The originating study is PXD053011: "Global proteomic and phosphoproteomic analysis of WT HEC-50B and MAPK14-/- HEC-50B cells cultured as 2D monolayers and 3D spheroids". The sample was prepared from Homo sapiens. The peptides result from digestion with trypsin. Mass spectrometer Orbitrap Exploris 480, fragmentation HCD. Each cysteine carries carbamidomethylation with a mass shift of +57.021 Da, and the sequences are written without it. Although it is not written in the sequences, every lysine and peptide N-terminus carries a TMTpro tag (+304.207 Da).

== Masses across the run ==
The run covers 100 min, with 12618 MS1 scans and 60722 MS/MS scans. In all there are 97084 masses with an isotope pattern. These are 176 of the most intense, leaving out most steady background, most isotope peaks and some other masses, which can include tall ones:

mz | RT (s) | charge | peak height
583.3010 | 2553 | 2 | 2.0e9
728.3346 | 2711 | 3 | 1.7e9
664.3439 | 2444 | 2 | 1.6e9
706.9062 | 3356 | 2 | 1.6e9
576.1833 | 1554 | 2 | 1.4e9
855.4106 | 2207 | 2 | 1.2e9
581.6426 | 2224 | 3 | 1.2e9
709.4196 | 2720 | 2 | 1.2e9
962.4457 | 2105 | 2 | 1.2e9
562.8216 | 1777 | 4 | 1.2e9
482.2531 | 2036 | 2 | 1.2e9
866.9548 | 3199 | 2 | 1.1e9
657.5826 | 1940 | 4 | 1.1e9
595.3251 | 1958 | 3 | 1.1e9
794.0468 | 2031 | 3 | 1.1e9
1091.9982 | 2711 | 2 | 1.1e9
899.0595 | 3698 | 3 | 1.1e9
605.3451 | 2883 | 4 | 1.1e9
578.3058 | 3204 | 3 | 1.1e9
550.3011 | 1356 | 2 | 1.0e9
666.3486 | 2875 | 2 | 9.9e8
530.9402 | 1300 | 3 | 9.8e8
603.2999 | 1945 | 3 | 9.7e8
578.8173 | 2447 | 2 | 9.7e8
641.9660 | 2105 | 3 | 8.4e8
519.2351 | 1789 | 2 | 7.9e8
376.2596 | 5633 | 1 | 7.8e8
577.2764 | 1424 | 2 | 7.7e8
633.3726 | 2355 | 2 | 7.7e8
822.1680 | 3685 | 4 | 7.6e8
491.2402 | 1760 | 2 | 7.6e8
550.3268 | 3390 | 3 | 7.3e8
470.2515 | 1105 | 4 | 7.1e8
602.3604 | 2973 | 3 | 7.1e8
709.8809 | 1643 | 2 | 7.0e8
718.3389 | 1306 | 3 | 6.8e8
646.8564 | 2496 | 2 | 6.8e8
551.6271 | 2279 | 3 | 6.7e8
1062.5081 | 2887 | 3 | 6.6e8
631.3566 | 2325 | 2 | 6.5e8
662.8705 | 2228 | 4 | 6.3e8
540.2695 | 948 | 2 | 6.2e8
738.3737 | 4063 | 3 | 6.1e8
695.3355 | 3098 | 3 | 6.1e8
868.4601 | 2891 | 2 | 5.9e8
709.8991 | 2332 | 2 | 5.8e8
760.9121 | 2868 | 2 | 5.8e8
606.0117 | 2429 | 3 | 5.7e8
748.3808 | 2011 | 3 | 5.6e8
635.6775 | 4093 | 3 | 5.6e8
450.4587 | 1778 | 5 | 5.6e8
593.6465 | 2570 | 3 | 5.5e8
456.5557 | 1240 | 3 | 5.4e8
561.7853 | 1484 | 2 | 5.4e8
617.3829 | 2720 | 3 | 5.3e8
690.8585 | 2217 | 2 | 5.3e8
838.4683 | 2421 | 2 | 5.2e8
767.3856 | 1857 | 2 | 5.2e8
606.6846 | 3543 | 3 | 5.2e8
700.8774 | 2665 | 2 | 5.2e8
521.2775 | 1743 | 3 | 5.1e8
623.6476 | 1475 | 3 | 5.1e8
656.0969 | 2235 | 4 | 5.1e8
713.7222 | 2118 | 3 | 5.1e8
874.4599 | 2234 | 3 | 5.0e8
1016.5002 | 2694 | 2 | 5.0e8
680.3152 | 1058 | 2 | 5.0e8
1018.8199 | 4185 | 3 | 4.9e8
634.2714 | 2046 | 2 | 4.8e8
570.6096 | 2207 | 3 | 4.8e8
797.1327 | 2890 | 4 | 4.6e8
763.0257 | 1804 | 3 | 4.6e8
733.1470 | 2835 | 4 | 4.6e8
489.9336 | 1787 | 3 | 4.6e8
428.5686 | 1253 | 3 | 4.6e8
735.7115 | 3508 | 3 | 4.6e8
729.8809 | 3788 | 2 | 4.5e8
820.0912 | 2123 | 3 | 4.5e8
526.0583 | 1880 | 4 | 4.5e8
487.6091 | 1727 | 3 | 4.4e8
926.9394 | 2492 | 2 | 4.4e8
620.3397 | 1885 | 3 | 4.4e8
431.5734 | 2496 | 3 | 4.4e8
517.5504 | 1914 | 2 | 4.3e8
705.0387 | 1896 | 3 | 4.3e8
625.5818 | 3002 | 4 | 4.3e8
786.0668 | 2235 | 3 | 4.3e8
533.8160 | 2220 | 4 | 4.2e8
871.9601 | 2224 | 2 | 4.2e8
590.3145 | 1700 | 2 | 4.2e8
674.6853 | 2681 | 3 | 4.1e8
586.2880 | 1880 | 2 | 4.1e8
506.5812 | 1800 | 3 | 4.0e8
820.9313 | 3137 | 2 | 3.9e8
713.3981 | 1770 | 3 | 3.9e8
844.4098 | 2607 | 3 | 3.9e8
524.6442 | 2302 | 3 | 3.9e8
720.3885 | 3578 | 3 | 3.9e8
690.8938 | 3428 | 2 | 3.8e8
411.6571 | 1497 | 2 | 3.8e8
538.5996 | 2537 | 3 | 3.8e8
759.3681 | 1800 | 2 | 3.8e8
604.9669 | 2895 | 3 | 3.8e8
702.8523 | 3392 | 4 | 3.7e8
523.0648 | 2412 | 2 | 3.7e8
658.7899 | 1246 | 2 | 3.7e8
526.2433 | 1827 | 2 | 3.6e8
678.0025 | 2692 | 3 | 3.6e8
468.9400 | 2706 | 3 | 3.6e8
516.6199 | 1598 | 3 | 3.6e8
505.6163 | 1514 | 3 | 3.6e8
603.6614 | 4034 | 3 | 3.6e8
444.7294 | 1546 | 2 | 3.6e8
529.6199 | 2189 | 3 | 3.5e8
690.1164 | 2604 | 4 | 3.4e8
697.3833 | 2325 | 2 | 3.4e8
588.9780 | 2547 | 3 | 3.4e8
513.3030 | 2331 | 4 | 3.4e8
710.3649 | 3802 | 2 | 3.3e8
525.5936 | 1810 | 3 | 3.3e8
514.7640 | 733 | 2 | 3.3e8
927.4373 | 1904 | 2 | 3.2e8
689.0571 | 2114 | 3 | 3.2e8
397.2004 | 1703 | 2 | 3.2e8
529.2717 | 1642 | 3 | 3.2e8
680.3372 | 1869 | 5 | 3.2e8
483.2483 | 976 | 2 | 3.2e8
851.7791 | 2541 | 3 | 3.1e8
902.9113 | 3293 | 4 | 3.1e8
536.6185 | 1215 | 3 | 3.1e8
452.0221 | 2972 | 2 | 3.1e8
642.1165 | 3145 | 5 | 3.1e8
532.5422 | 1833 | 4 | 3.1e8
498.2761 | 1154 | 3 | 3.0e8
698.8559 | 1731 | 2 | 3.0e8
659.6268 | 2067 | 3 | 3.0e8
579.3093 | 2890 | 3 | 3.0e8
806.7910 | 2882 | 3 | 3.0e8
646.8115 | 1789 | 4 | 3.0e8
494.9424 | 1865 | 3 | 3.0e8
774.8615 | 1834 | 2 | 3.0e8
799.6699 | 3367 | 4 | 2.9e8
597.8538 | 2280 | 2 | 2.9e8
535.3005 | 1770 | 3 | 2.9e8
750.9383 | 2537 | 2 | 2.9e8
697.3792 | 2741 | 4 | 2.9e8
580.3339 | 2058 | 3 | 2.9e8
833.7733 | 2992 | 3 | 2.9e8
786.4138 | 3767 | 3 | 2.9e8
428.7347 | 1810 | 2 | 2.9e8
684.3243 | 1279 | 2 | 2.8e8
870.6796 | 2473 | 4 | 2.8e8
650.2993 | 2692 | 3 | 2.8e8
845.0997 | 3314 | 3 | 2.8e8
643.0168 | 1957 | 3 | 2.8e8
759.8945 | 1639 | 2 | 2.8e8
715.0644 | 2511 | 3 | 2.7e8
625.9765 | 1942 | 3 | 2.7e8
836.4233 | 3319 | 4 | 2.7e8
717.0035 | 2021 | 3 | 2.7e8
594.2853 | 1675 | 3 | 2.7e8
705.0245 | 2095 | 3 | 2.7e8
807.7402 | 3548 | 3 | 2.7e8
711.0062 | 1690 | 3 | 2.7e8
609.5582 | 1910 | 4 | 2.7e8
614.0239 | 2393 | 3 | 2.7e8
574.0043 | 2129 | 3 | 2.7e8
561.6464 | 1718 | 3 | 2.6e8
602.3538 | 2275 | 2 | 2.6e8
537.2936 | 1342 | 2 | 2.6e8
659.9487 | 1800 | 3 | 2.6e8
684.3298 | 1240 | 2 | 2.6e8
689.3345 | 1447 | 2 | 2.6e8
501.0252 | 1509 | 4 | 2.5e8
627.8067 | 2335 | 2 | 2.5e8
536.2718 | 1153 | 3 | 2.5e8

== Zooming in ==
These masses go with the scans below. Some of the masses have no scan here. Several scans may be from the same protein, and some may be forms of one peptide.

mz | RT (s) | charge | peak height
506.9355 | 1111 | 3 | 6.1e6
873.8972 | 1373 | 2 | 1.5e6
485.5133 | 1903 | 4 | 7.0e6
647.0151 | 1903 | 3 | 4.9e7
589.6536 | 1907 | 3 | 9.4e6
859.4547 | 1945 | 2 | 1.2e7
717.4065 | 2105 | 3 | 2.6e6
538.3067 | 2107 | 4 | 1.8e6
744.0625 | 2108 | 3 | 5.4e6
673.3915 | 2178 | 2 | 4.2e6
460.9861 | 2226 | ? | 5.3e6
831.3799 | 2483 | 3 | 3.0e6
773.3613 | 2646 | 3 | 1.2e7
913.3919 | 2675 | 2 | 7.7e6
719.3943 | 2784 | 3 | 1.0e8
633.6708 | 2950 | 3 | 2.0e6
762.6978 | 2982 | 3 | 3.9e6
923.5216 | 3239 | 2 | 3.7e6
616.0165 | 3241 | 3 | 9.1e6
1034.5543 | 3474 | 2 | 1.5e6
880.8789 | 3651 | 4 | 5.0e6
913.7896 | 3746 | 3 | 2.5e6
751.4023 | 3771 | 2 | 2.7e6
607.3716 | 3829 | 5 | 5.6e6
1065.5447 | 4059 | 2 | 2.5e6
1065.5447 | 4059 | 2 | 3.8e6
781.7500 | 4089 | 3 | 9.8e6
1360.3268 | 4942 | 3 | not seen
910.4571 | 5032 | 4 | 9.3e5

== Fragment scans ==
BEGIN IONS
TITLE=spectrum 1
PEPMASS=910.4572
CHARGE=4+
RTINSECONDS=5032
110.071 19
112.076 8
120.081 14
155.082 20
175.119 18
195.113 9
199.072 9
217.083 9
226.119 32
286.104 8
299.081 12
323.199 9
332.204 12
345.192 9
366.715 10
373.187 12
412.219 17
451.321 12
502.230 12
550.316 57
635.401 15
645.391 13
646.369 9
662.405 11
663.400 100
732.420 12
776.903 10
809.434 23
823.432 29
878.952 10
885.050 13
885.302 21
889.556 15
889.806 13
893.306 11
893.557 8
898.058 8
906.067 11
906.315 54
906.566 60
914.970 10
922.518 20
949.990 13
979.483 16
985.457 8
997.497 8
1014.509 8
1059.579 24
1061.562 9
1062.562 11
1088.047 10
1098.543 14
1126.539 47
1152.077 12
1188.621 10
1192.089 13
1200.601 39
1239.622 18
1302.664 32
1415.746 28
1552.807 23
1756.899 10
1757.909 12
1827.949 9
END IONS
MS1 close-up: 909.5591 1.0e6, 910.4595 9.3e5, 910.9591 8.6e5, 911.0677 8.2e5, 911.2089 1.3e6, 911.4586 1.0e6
Suggested sequence: SGTICSSELPGAFEAAGFHLNEHLYNMIIR
Assignment confidence: confident, 99%
Not ruled out: none found
Peak identities: 110.071 Imm-H, 120.081 Imm-F, 155.082 internal-PG, 175.119 y1+, 199.072 internal-SE-H2O, 217.083 internal-SE, 226.119 internal-PGA, 373.187 internal-PGAF, 502.230 internal-PGAFE, 550.316 b3+, 645.391 b4-H2O+, 646.369 y5+, 663.400 b4+, 776.903 y12++, 809.434 y6+, 823.432 b5+, 878.952 y14++, 922.518 y7+, 949.990 y16++, 979.483 b7-H2O+, 997.497 b7+, 1014.509 y17++, 1059.579 y8+, 1088.047 y18++, 1098.543 a8+, 1126.539 b8+, 1152.077 y20++, 1188.621 y9+, 1192.089 y21-NH3++, 1200.601 y21++, 1239.622 b9+, 1302.664 y10+, 1415.746 y11+, 1552.807 y12+, 1756.899 y14+, 1757.909 y14+ iso1, 1827.949 y15+

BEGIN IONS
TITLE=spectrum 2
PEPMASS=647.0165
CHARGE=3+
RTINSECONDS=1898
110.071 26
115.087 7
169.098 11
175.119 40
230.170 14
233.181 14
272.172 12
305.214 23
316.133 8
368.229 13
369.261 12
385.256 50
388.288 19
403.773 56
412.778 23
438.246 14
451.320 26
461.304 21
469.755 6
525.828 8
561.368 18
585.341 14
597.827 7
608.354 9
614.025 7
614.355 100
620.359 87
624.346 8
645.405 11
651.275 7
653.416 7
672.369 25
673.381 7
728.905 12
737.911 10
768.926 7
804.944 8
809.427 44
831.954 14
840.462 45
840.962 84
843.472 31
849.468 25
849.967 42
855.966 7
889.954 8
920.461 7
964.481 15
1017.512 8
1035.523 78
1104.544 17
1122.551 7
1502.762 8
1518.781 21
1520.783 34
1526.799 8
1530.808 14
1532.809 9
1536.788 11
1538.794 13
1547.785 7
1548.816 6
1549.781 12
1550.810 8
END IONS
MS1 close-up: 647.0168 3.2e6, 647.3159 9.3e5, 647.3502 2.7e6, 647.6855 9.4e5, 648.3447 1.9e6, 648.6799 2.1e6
Suggested sequence: KS[Phospho]PEHSAEPIR
Assignment confidence: confident, 99%
Not ruled out: none found
Peak identities: 110.071 Imm-H, 175.119 y1+, 305.214 intact tag, 368.229 y3-NH3+, 369.261 b1++, 385.256 y3+, 403.773 b2-H3PO4++, 585.341 y5+, 614.355 p-H3PO4+++, 651.275 internal-PEHSAE, 672.369 y6+, 728.905 b8-H3PO4++, 809.427 y7+, 920.461 y8-H2O+, 1017.512 y9-H2O+, 1035.523 y9+, 1104.544 y10-H3PO4+

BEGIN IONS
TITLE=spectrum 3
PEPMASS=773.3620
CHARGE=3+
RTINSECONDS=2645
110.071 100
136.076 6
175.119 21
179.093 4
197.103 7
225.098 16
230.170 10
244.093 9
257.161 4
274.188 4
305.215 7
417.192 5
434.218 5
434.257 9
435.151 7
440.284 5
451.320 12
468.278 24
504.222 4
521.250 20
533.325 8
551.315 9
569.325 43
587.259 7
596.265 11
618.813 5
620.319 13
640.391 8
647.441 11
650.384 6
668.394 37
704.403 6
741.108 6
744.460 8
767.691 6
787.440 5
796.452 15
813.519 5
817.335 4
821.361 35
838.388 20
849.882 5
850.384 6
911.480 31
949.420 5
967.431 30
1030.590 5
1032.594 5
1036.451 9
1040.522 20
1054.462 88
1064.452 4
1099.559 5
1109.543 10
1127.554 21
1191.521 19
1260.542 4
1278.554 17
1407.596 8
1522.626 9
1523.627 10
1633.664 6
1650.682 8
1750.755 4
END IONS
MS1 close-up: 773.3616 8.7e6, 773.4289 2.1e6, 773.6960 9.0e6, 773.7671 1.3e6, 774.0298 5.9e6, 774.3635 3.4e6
Suggested sequence: YTVQDESHSEW[Dioxidation]VSCVR
Assignment confidence: probable, 90%
Not ruled out: none found
Peak identities: 110.071 Imm-H, 136.076 Imm-Y, 175.119 y1+, 197.103 internal-SH-CO, 225.098 internal-SH, 244.093 internal-QD, 257.161 y2-NH3+, 274.188 y2+, 305.215 intact tag, 417.192 y3-NH3+, 434.218 y3+, 435.151 internal-SEW[Dioxidation], 440.284 a1+, 468.278 b1+, 504.222 y4-NH3+, 521.250 y4+, 551.315 b2-H2O+, 569.325 b2+, 587.259 y9-H2O++, 596.265 y9++, 620.319 y5+, 650.384 b3-H2O+, 668.394 b3+, 767.691 p-NH3+++, 796.452 b4+, 817.335 y13-NH3++, 821.361 y6-NH3+, 838.388 y6+, 849.882 b11++, 850.384 b11++ iso1, 911.480 b5+, 949.420 y7-H2O+, 967.431 y7+, 1036.451 y8-H2O+, 1040.522 b6+, 1054.462 y8+, 1099.559 a7+, 1109.543 b7-H2O+, 1127.554 b7+, 1191.521 y9+, 1260.542 y10-H2O+, 1278.554 y10+, 1407.596 y11+, 1522.626 y12+, 1523.627 y12+ iso1, 1633.664 y13-NH3+, 1650.682 y13+

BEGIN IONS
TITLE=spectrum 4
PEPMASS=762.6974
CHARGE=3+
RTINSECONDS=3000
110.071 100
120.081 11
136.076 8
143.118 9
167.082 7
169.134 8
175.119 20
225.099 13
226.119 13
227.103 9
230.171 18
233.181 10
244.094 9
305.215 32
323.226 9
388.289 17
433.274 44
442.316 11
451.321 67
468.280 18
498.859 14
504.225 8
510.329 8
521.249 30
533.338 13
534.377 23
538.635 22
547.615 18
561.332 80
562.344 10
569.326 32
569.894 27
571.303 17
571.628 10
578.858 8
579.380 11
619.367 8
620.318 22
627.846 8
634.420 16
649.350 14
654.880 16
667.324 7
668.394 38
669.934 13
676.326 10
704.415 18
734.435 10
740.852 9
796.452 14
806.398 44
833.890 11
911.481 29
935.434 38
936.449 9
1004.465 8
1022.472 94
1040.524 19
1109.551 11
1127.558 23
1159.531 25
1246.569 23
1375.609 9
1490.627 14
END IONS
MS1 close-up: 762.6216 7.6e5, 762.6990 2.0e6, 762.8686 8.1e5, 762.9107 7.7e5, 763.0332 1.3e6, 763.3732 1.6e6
Compared with scan 3, this peptide measures about 31.99 Da lighter. Shared peaks include scan 3's b3+, b4+, b5+, b6+, b7+, y1+, y4+ and y5+. Shifted by that mass, divided by the ion's charge: scan 3's b11++ to 833.890, y6+ to 806.398, y7+ to 935.434, y8+ to 1022.472, y9+ to 1159.531.
Suggested sequence: YTVQDESHSEWVSCVR
Assignment confidence: confident, 99%
Not ruled out: none found
Peak identities: 110.071 Imm-H, 136.076 Imm-Y, 175.119 y1+, 225.099 internal-SH, 244.094 internal-QD, 305.215 intact tag, 468.280 b1+, 504.225 y4-NH3+, 521.249 y4+, 569.326 b2+, 620.318 y5+, 667.324 b9-H2O++, 668.394 b3+, 676.326 b9++, 740.852 b10++, 796.452 b4+, 806.398 y6+, 833.890 b11++, 911.481 b5+, 935.434 y7+, 1004.465 y8-H2O+, 1022.472 y8+, 1040.524 b6+, 1109.551 b7-H2O+, 1127.558 b7+, 1159.531 y9+, 1246.569 y10+, 1375.609 y11+, 1490.627 y12+

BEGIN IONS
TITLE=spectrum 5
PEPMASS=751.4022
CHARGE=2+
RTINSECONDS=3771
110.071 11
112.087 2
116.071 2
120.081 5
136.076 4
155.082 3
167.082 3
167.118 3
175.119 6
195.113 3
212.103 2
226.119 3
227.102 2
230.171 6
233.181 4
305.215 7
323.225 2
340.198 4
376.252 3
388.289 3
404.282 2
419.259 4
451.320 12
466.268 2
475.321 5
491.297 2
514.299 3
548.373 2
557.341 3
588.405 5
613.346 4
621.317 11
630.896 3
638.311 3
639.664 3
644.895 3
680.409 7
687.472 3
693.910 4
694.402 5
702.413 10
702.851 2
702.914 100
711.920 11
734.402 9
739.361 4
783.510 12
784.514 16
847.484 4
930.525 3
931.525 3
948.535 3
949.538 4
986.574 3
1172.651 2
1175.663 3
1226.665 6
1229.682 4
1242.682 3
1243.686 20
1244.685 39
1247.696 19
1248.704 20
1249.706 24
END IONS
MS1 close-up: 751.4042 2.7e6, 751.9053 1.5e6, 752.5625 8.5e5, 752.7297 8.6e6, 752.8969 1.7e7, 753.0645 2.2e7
Suggested sequence: NSDLLTVLS[Phospho]R
Assignment confidence: probable, 85%
Not ruled out: NSDLLT[Phospho]VLSR [unlikely, 5%]
Same sequence; the site is what is uncertain.
Peak identities under the best match: 112.087 Imm-R-NH3, 175.119 y1+, 305.215 intact tag, 419.259 b1+, 557.341 y5-H3PO4+, 621.317 b3+, 702.413 p-H3PO4++, 734.402 b4+, 783.510 y7-H3PO4+, 847.484 b5+, 930.525 b6-H2O+, 931.525 b6-H2O+ iso1, 948.535 b6+

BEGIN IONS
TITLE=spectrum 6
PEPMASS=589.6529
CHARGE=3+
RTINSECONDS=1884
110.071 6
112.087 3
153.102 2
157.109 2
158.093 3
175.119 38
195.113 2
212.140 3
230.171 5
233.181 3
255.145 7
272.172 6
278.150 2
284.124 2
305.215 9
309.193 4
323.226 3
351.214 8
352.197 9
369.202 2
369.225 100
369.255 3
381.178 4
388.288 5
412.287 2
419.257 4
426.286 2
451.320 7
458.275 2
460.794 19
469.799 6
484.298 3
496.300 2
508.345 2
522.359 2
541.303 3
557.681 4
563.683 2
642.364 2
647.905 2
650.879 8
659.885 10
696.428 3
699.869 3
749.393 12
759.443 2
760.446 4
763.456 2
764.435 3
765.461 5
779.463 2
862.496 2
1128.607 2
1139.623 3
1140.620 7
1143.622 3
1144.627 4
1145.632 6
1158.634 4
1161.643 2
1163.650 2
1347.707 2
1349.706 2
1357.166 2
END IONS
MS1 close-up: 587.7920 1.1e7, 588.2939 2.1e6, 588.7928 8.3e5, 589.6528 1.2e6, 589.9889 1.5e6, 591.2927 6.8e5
Suggested sequence: NKS[Phospho]PPADPPR
Assignment confidence: confident, 99%
Not ruled out: none found
Peak identities: 112.087 Imm-R-NH3, 157.109 y1-H2O+, 158.093 y1-NH3+, 175.119 y1+, 195.113 internal-PP, 255.145 y2-NH3+, 272.172 y2+, 278.150 y5++, 284.124 internal-PAD, 305.215 intact tag, 351.214 y3-H2O+, 352.197 y3-NH3+, 369.225 y3+, 381.178 internal-PPAD, 419.257 b1+, 426.286 b2++, 460.794 b3-H3PO4++, 650.879 b7-H3PO4++, 699.869 b7++, 749.393 y7+

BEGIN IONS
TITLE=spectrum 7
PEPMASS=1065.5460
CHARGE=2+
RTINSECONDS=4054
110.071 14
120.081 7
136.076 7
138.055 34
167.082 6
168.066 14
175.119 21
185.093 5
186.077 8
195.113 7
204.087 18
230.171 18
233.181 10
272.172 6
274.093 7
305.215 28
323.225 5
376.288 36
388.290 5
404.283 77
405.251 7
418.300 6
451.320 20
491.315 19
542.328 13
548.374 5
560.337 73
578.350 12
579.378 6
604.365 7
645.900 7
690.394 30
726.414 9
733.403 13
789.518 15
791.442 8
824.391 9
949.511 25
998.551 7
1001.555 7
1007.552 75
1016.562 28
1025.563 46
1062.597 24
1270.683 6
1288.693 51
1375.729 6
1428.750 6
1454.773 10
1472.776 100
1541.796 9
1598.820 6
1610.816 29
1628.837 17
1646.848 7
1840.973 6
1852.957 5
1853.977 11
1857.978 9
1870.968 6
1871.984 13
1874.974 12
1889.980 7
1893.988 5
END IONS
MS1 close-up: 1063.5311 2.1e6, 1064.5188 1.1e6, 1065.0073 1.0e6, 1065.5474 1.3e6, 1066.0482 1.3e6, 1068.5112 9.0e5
Suggested sequence: VSS[Phospho]PSPELGTTPASIFR
Assignment confidence: probable, 95%
Not ruled out: none found
Peak identities: 120.081 Imm-F, 167.082 internal-PS-H2O, 175.119 y1+, 185.093 internal-PS, 305.215 intact tag, 376.288 a1+, 404.283 b1+, 491.315 b2+, 560.337 b3-H3PO4+, 690.394 y6+, 791.442 y7+, 824.391 b5-H2O+, 949.511 y9+, 1016.562 p-H3PO4++, 1062.597 y10+, 1270.683 y12-H2O+, 1288.693 y12+, 1375.729 y13+, 1454.773 y14-H2O+, 1472.776 y14+, 1541.796 y15-H3PO4+, 1628.837 y16-H3PO4+, 1857.978 b16-H3PO4+

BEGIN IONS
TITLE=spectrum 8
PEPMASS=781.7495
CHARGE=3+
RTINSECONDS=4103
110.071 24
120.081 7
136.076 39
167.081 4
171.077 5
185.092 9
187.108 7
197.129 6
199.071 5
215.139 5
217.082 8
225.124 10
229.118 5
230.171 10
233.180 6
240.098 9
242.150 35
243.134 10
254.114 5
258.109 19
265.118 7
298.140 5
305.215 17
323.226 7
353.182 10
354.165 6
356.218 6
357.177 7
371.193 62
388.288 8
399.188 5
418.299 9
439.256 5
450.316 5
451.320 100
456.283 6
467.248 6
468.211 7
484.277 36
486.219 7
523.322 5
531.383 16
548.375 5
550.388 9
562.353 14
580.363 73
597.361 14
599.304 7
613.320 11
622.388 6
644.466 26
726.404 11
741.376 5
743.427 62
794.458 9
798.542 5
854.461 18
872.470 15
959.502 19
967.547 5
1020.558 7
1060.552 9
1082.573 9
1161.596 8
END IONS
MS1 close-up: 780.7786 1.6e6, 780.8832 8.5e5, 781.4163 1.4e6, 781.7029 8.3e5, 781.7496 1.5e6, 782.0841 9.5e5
Suggested sequence: LLLPGSS[Phospho]PSSPEDEVK
Assignment confidence: likely, 70%
Not ruled out: LLLPGS[Phospho]SPSSPEDEVK [unlikely, 15%]; LLLPGSSPSS[Phospho]PEDEVK [unlikely, 10%]
Same sequence; the site is what is uncertain.
Peak identities under the best match: 305.215 intact tag, 418.299 b1+, 451.320 y1+, 531.383 b2+, 550.388 y2+, 644.466 b3+, 794.458 y4+, 798.542 b5+, 1020.558 y6+

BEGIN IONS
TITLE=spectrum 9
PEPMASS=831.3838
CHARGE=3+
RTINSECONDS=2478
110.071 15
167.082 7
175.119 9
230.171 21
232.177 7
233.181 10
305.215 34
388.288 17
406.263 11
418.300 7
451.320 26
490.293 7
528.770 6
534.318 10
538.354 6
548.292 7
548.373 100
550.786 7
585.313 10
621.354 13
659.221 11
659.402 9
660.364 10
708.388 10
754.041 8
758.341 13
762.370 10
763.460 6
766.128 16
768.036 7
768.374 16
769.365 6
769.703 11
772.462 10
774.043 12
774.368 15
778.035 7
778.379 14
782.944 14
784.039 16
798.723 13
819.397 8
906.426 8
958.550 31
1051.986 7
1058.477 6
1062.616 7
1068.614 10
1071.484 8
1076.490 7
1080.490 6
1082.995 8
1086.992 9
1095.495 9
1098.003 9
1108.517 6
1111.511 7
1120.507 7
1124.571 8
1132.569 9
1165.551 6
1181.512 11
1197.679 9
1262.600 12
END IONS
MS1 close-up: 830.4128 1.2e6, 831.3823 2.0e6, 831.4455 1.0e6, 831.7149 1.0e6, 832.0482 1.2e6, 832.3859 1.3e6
Suggested sequence: S[Phospho]TGQLNMNPGTTSGNTATAER
Assignment confidence: possible, 60%
Not ruled out: ST[Phospho]GQLNMNPGTTSGNTATAER [unlikely, 30%]
Same sequence; the site is what is uncertain.
Peak identities under the best match: 175.119 y1+, 305.215 intact tag, 660.364 b4-H3PO4+, 758.341 b4+, 762.370 y7+, 798.723 p-H3PO4+++, 819.397 y8+, 906.426 y9+, 1108.517 y11+, 1132.569 b8-H3PO4+, 1165.551 y12+, 1262.600 y13+

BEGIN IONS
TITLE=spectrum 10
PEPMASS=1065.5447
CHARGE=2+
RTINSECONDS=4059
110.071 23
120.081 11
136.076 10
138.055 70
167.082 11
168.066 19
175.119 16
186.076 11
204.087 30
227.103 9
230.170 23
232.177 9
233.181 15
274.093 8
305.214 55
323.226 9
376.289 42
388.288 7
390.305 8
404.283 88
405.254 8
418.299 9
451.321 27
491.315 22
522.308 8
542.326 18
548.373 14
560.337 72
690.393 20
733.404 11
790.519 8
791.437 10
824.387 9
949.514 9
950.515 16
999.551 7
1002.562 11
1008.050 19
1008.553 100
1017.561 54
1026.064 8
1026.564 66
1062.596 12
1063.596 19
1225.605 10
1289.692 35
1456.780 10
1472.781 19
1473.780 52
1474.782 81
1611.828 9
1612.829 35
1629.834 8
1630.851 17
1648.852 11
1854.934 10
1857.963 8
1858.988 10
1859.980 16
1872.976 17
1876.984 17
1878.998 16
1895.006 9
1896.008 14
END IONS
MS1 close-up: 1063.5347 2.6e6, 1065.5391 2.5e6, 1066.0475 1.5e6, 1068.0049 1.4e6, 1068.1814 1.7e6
Same precursor as scan 7 and at about the same time. Shared peaks include scan 7's b1+, b2+, y1+, y6+, y7+, y9+, y10+ and y14+.
Suggested sequence: VSS[Phospho]PSPELGTTPASIFR
Assignment confidence: confident, 99%
Not ruled out: none found
Peak identities: 120.081 Imm-F, 175.119 y1+, 305.214 intact tag, 376.289 a1+, 404.283 b1+, 491.315 b2+, 522.308 y4+, 560.337 b3-H3PO4+, 690.393 y6+, 791.437 y7+, 824.387 b5-H2O+, 949.514 y9+, 1062.596 y10+, 1472.781 y14+

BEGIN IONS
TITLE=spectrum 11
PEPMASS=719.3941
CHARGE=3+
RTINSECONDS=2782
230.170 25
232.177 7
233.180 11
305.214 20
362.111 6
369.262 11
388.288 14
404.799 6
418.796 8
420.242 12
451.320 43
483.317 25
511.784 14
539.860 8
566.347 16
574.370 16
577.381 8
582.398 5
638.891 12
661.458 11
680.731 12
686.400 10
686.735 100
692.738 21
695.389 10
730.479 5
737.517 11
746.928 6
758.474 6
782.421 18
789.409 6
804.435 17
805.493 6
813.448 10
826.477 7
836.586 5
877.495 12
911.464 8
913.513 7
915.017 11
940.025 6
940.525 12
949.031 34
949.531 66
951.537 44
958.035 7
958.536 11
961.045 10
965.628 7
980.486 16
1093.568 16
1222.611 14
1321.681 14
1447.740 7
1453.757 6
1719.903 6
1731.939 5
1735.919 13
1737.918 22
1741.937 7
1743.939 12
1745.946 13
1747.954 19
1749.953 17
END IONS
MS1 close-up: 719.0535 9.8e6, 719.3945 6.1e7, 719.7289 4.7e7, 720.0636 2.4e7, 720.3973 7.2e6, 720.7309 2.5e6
Suggested sequence: no confident match

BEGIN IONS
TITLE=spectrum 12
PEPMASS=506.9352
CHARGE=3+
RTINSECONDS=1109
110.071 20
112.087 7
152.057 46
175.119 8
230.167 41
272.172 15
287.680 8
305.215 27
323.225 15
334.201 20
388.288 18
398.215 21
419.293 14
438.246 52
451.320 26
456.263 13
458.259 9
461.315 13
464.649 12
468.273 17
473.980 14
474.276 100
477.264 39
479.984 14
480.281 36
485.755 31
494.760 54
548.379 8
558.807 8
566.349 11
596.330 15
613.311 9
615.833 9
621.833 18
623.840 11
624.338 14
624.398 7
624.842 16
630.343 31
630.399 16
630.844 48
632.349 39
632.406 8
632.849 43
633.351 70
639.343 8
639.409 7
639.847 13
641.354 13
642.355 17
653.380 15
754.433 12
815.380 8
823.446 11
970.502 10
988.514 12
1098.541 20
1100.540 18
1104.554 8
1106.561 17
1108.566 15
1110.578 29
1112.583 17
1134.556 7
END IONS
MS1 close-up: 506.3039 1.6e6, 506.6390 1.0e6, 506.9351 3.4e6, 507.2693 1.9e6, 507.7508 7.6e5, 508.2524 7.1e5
Suggested sequence: RHS[Phospho]TSDK
Assignment confidence: confident, 99%
Not ruled out: none found
Peak identities: 110.071 Imm-H, 112.087 Imm-R-NH3, 305.215 intact tag, 334.201 b3-H3PO4++, 451.320 y1+, 461.315 b1+, 474.276 p-H3PO4+++, 485.755 b6-H3PO4++, 566.349 y2+, 653.380 y3+, 754.433 y4+, 823.446 y5-H3PO4+, 970.502 b6-H3PO4+

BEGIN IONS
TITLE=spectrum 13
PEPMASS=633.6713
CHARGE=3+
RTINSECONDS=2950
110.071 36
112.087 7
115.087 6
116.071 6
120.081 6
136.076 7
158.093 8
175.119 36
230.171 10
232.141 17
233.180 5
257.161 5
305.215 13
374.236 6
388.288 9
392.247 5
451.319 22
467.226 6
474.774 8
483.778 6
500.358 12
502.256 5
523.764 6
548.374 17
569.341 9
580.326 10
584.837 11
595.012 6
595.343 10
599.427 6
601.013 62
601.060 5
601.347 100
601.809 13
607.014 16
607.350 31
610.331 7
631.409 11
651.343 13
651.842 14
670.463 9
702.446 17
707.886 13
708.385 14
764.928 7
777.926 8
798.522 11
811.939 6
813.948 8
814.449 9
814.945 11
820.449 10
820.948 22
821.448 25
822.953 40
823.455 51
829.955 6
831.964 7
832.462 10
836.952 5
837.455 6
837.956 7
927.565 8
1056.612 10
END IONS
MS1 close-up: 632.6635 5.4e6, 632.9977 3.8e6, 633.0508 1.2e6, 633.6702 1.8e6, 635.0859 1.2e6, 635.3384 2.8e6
Suggested sequence: SQS[Phospho]REEQAVLLVR
Assignment confidence: likely, 70%
Not ruled out: S[Phospho]QSREEQAVLLVR [unlikely, 30%]
Same sequence; the site is what is uncertain.
Peak identities under the best match: 112.087 Imm-R-NH3, 158.093 y1-NH3+, 175.119 y1+, 257.161 y2-NH3+, 305.215 intact tag, 392.247 b1+, 500.358 y4+, 599.427 y5+, 601.013 p-H3PO4+++, 601.347 p-H3PO4+++ iso1, 601.809 b8-H3PO4++, 651.343 b9-H3PO4++, 651.842 b9-H3PO4++ iso1, 670.463 y6+, 707.886 b10-H3PO4++, 708.385 b10-H3PO4++ iso1, 798.522 y7+, 927.565 y8+, 1056.612 y9+

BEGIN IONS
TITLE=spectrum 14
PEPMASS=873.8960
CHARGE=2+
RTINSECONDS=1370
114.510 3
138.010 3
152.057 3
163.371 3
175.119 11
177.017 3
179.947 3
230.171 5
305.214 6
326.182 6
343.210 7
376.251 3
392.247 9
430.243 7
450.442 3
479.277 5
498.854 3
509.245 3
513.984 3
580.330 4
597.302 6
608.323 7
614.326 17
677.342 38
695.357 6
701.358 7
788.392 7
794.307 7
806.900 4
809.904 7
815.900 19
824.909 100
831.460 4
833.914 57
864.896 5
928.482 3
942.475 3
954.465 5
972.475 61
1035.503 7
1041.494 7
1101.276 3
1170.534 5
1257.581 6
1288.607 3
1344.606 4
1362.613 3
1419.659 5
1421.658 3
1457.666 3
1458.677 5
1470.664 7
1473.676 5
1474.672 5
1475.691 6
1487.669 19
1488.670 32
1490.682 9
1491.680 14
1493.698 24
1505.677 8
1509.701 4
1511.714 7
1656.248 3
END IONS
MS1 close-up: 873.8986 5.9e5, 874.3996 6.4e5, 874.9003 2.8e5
Suggested sequence: SSES[Phospho]PSSSPSSPAR
Assignment confidence: probable, 95%
Not ruled out: none found
Peak identities: 175.119 y1+, 305.214 intact tag, 326.182 y3-NH3+, 343.210 y3+, 392.247 b1+, 430.243 y4+, 479.277 b2+, 580.330 a3+, 597.302 y6-NH3+, 608.323 b3+, 614.326 y6+, 677.342 b4-H3PO4+, 701.358 y7+, 788.392 y8+, 824.909 p-H3PO4++, 864.896 p-H2O++, 954.465 y10-H2O+, 972.475 y10+, 1035.503 b8-H3PO4+, 1041.494 y11-H3PO4+, 1170.534 y12-H3PO4+, 1257.581 y13-H3PO4+

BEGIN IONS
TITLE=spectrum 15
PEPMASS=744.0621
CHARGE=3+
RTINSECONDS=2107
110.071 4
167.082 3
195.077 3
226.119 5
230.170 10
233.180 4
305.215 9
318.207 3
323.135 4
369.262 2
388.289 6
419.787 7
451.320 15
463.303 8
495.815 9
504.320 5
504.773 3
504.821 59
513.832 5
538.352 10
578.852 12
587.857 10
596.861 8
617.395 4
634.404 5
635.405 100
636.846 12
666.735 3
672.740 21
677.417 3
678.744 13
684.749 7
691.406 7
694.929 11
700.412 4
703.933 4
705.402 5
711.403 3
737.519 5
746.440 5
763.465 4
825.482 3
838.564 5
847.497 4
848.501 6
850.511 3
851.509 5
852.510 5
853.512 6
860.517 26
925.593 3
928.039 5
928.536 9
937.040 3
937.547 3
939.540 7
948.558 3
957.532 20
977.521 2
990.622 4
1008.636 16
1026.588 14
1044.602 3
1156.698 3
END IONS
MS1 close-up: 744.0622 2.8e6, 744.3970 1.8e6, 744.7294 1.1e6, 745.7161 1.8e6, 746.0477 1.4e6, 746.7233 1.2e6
Suggested sequence: KTST[Phospho]PS[Phospho]PQPSK
Assignment confidence: confident, 99%
Not ruled out: none found
Peak identities: 226.119 internal-PQ, 305.215 intact tag, 318.207 y3++, 369.262 b1++, 419.787 b2++, 451.320 y1+, 463.303 b3++, 504.821 b4-H3PO4++, 538.352 y2+, 617.395 y3-H2O+, 635.405 y3+, 636.846 b6-H3PO4++, 711.403 p-H3PO4+++, 737.519 b1+, 746.440 y4-NH3+, 763.465 y4+, 838.564 b2+, 860.517 y5+, 925.593 b3+, 1008.636 b4-H3PO4+, 1026.588 y7-H3PO4+

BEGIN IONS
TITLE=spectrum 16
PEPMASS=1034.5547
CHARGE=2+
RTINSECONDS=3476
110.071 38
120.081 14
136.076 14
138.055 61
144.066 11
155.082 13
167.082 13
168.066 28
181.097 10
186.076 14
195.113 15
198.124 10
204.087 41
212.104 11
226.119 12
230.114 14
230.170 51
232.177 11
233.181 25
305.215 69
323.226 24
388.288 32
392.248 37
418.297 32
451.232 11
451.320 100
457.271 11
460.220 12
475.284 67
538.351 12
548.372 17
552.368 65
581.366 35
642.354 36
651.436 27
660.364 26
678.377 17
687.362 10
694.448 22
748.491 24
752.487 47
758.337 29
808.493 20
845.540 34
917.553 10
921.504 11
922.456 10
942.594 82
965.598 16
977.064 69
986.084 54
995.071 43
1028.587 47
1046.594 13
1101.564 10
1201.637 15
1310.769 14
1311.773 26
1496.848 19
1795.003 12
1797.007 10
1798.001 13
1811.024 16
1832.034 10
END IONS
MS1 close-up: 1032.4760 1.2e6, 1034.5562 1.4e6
Suggested sequence: ST[Phospho]GGAPTFNVTVTK
Assignment confidence: probable, 85%
Not ruled out: S[Phospho]TGGAPTFNVTVTK [unlikely, 5%]; STGGAPT[Phospho]FNVTVTK [unlikely, 5%]
Same sequence; the site is what is uncertain.
Peak identities under the best match: 120.081 Imm-F, 226.119 internal-GAP, 305.215 intact tag, 392.248 b1+, 451.320 y1+, 460.220 internal-PTFN, 475.284 b2-H3PO4+, 552.368 y2+, 651.436 y3+, 660.364 b5-H3PO4+, 752.487 y4+, 758.337 b5+, 965.598 y6+, 1310.769 y9+

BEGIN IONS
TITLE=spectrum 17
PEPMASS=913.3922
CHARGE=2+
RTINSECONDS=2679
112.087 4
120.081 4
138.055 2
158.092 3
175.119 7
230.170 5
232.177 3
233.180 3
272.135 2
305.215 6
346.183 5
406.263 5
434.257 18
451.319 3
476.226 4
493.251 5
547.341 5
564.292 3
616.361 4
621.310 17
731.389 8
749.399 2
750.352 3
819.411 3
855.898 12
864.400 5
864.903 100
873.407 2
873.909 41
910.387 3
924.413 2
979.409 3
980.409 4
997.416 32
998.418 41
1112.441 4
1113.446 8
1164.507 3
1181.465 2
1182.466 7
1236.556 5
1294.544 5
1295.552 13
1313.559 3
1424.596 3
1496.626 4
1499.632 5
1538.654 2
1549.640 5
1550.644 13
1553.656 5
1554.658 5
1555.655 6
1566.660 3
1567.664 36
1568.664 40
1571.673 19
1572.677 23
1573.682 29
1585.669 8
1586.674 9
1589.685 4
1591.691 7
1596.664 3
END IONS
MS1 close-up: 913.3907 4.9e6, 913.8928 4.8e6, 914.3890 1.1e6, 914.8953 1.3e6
Suggested sequence: ELS[Phospho]DSCEGAFGGGR
Assignment confidence: confident, 99%
Not ruled out: none found
Peak identities: 112.087 Imm-R-NH3, 120.081 Imm-F, 158.092 y1-NH3+, 175.119 y1+, 272.135 y3-NH3+, 305.215 intact tag, 346.183 y4+, 406.263 a1+, 434.257 b1+, 476.226 y5-NH3+, 493.251 y5+, 547.341 b2+, 564.292 y6+, 616.361 b3-H3PO4+, 621.310 y7+, 731.389 b4-H3PO4+, 750.352 y8+, 864.400 p-H3PO4++, 910.387 y9+, 979.409 y10-H2O+, 997.416 y10+, 1112.441 y11+, 1164.507 b8-H3PO4+, 1181.465 y12-H3PO4+, 1294.544 y13-H3PO4+

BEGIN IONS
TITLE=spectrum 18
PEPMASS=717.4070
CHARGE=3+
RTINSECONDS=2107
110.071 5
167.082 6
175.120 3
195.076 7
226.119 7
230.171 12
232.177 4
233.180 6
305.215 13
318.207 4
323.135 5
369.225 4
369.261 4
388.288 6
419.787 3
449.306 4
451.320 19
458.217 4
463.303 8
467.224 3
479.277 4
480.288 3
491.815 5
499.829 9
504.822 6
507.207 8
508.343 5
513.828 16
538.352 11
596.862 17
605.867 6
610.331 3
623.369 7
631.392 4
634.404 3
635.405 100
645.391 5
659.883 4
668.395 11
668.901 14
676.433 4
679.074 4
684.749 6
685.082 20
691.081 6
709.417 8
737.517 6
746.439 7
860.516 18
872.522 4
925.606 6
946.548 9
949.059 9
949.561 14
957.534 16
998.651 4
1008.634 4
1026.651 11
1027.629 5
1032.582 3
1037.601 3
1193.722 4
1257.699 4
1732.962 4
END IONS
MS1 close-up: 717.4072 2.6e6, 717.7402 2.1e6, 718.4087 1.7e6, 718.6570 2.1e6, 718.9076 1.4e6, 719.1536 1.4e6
Relative to scan 15, this peptide measures about 79.97 Da lighter. Recurring here: that scan's b2++, b3+, b3++, y1+, y2+, y3+, y3++ and y5+.
Suggested sequence: KTSTPS[Phospho]PQPSK
Assignment confidence: probable, 95%
Not ruled out: none found
Peak identities: 226.119 internal-PQ, 305.215 intact tag, 318.207 y3++, 369.261 b1++, 419.787 b2++, 451.320 y1+, 463.303 b3++, 504.822 b4-H2O++, 513.828 b4++, 538.352 y2+, 596.862 b6-H3PO4++, 635.405 y3+, 645.391 b7-H3PO4++, 684.749 p-H3PO4+++, 709.417 b8-H3PO4++, 737.517 b1+, 746.439 y4-NH3+, 860.516 y5+, 925.606 b3+, 998.651 a4+, 1008.634 b4-H2O+, 1026.651 b4+

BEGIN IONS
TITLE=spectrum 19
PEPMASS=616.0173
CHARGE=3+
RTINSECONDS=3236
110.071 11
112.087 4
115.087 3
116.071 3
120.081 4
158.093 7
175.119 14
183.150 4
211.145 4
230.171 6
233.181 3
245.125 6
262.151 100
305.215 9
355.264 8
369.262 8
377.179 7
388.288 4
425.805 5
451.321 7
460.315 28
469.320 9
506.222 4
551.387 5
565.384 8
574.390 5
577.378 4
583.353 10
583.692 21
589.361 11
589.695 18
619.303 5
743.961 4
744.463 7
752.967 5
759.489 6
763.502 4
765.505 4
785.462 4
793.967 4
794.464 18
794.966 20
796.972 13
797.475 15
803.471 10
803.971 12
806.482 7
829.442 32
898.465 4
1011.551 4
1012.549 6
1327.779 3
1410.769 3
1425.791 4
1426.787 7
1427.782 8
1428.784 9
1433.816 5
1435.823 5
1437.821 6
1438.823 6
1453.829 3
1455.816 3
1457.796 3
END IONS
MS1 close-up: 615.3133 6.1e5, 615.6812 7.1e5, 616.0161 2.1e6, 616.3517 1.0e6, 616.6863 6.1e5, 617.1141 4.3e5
Suggested sequence: KLS[Phospho]PIIEDSR
Assignment confidence: confident, 99%
Not ruled out: none found
Peak identities: 112.087 Imm-R-NH3, 158.093 y1-NH3+, 175.119 y1+, 183.150 internal-PI-CO, 211.145 internal-PI, 245.125 y2-NH3+, 262.151 y2+, 305.215 intact tag, 369.262 b1++, 377.179 y3+, 425.805 b2++, 460.315 b3-H3PO4++, 506.222 y4+, 565.384 b5-H3PO4++, 583.353 p-H3PO4+++, 619.303 y5+, 743.961 b8-H3PO4++, 829.442 y7+, 898.465 y8-H3PO4+, 1011.551 y9-H3PO4+

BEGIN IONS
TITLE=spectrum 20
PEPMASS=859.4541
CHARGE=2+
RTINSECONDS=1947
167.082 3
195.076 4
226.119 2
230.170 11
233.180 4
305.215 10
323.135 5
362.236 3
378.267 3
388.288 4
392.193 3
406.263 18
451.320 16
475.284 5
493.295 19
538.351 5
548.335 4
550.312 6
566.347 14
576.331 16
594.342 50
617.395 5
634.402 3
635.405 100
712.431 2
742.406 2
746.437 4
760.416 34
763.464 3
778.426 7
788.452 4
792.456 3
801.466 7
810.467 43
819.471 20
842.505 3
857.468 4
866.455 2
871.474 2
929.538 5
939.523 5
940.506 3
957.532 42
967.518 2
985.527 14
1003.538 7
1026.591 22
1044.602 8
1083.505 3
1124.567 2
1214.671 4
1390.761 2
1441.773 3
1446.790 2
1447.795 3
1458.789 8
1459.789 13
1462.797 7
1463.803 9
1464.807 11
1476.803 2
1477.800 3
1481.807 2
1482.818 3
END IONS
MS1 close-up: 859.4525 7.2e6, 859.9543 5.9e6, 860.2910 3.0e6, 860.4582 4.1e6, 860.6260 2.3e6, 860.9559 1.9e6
Against scan 18, the neutral mass is about 432.31 Da lighter. The peaks in common include scan 18's y1+, y2+ and y3+. Moved by the same mass: scan 18's b3+ to 493.295 (b2+ here), b4+ to 594.342 (b3+ here).
Suggested sequence: TSTPS[Phospho]PQPSK
Assignment confidence: confident, 99%
Not ruled out: none found
Peak identities: 226.119 internal-PQ, 305.215 intact tag, 378.267 a1+, 406.263 b1+, 451.320 y1+, 475.284 b2-H2O+, 493.295 b2+, 538.351 y2+, 566.347 a3+, 576.331 b3-H2O+, 594.342 b3+, 617.395 y3-H2O+, 635.405 y3+, 746.437 y4-NH3+, 760.416 b5-H3PO4+, 763.464 y4+, 810.467 p-H3PO4++, 842.505 y5-H2O+, 857.468 b6-H3PO4+, 929.538 y6-H3PO4+, 985.527 b7-H3PO4+, 1026.591 y7-H3PO4+, 1083.505 b7+, 1124.567 y7+, 1214.671 y9-H3PO4+

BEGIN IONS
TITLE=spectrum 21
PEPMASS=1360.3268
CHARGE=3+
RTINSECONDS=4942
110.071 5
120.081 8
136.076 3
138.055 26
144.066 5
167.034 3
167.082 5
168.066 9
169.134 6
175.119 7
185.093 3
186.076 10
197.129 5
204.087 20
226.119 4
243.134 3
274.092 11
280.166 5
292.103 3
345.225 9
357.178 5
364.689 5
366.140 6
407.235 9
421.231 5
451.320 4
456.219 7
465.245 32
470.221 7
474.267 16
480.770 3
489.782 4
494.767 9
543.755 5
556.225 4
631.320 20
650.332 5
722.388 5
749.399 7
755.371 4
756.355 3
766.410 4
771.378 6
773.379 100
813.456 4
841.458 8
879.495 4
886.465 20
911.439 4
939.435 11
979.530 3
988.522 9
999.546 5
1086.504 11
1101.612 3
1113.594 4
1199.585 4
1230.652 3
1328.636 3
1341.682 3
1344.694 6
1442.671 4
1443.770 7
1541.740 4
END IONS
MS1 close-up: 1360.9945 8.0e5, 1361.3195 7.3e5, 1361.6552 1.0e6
Suggested sequence: CPS[Phospho]PLFLENVPSIPVEDDESQNNNLLPSDEGLR
Assignment confidence: probable, 90%
Not ruled out: none found
Peak identities: 120.081 Imm-F, 167.082 internal-PS-H2O, 169.134 internal-VP-CO, 175.119 y1+, 185.093 internal-PS, 197.129 internal-VP, 243.134 internal-LE, 345.225 y3+, 357.178 internal-LEN, 456.219 internal-NNNL, 465.245 b1+, 474.267 y4+, 556.225 internal-PVEDD, 631.320 b3-H3PO4+, 755.371 y7-H2O+, 756.355 y7-NH3+, 773.379 y7+, 841.458 b5-H3PO4+, 886.465 y8+, 911.439 a5+, 939.435 b5+, 988.522 b6-H3PO4+, 999.546 y9+, 1086.504 b6+, 1101.612 b7-H3PO4+, 1113.594 y10+, 1199.585 b7+, 1230.652 b8-H3PO4+, 1328.636 b8+, 1341.682 y12+, 1344.694 b9-H3PO4+, 1442.671 b9+, 1443.770 b10-H3PO4+, 1541.740 b10+

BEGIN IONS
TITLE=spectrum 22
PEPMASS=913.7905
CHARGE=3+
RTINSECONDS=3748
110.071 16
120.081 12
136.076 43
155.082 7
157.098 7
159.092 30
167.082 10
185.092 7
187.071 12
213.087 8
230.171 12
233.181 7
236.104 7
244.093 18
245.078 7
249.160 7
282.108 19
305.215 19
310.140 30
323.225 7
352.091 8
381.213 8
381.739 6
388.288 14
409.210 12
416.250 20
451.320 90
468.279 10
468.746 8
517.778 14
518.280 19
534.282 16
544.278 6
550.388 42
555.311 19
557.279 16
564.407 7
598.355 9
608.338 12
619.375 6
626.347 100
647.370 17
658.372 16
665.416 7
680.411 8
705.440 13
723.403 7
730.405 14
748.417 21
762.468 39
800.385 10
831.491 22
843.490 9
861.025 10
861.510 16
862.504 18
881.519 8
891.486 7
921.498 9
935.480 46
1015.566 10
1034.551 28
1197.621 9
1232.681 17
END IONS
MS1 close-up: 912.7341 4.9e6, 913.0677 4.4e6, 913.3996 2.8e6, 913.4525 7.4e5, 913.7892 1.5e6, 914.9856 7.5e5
Suggested sequence: YSAPPDVYLDEAPSS[Phospho]PDVK via the M+1 peak
Assignment confidence: probable, 95%
Not ruled out: none found
Peak identities: 136.076 Imm-Y, 157.098 internal-PS-CO, 167.082 internal-PS-H2O, 185.092 internal-PS, 213.087 internal-PD, 245.078 internal-DE, 305.215 intact tag, 310.140 internal-PPD, 352.091 internal-PSS[Phospho], 381.739 y4++, 409.210 internal-PPDV, 416.250 y5-H3PO4++, 451.320 y1+, 468.279 b1+, 550.388 y2+, 555.311 b2+, 557.279 y7++, 598.355 a3+, 608.338 b3-H2O+, 626.347 b3+, 665.416 y3+, 723.403 b4+, 762.468 y4+, 831.491 y5-H3PO4+, 935.480 b6+, 1015.566 y7-H3PO4+, 1034.551 b7+, 1197.621 b8+

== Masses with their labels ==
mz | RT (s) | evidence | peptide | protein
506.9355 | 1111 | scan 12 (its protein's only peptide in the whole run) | RHS[Phospho]TSDK | PTK7 (rests on one peptide)
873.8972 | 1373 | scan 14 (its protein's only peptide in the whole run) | SSES[Phospho]PSSSPSSPAR | DOP1B (rests on one peptide)
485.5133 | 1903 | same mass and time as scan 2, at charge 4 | KS[Phospho]PEHSAEPIR | KIDINS220
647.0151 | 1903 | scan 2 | KS[Phospho]PEHSAEPIR | KIDINS220
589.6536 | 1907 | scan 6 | NKS[Phospho]PPADPPR | BUB1B
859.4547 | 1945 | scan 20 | TSTPS[Phospho]PQPSK | SMC5
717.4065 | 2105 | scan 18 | KTSTPS[Phospho]PQPSK | SMC5
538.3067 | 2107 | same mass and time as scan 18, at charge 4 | KTSTPS[Phospho]PQPSK | SMC5
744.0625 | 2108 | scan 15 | KTST[Phospho]PS[Phospho]PQPSK | SMC5
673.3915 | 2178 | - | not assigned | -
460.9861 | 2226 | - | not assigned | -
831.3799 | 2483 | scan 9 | S[Phospho]TGQLNMNPGTTSGNTATAER (site uncertain) | FRY
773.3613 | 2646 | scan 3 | YTVQDESHSEW[Dioxidation]VSCVR | RACK1
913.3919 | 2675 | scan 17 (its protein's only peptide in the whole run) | ELS[Phospho]DSCEGAFGGGR | WNK2 (rests on one peptide)
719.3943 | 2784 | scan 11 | not assigned | -
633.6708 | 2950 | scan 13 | SQS[Phospho]REEQAVLLVR (site uncertain) | GAS2L1
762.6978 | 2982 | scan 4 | YTVQDESHSEWVSCVR | RACK1
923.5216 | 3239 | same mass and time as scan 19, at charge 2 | KLS[Phospho]PIIEDSR | BUB1B
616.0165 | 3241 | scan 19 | KLS[Phospho]PIIEDSR | BUB1B
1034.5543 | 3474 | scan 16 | ST[Phospho]GGAPTFNVTVTK (site uncertain) | PFN1
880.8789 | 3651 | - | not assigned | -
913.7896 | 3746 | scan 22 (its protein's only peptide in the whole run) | YSAPPDVYLDEAPSS[Phospho]PDVK via the M+1 peak | WNK2 (rests on one peptide)
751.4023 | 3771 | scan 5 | NSDLLTVLS[Phospho]R (site uncertain) | FRY
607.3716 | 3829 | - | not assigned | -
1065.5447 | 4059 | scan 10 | VSS[Phospho]PSPELGTTPASIFR | GAS2L1
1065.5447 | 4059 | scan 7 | VSS[Phospho]PSPELGTTPASIFR | GAS2L1
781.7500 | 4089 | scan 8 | LLLPGSS[Phospho]PSSPEDEVK (site uncertain) | FRY
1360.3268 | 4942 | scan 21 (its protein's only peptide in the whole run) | CPS[Phospho]PLFLENVPSIPVEDDESQNNNLLPSDEGLR | IRAK3 (rests on one peptide)
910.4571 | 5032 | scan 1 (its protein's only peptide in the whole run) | SGTICSSELPGAFEAAGFHLNEHLYNMIIR | CAPNS1 (rests on one peptide)

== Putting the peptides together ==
- Scans 5, 8 and 9: 3 peptides of Protein furry homolog (FRY, Q5TBA9). These scans cover residues 1374-1389, 1928-1937 and 1955-1975 of its 3013 residues.
- Scans 6 and 19: 2 peptides of Mitotic checkpoint serine/threonine-protein kinase BUB1 beta (BUB1B, O60566). These scans cover residues 541-550 and 668-677 of its 1050 residues.
- Scans 7, 10 and 13: 2 peptides of GAS2-like protein 1 (GAS2L1, Q99501). These scans cover residues 436-448 and 488-504 of its 681 residues.
- Scans 15, 18 and 20: 2 peptides of Structural maintenance of chromosomes protein 5 (SMC5, Q8IY18). These scans cover residues 7-17 of its 1101 residues.
- Scans 17 and 22: 2 peptides of Serine/threonine-protein kinase WNK2 (WNK2, Q9Y3S1). These scans cover residues 1148-1161 and 1804-1822 of its 2297 residues.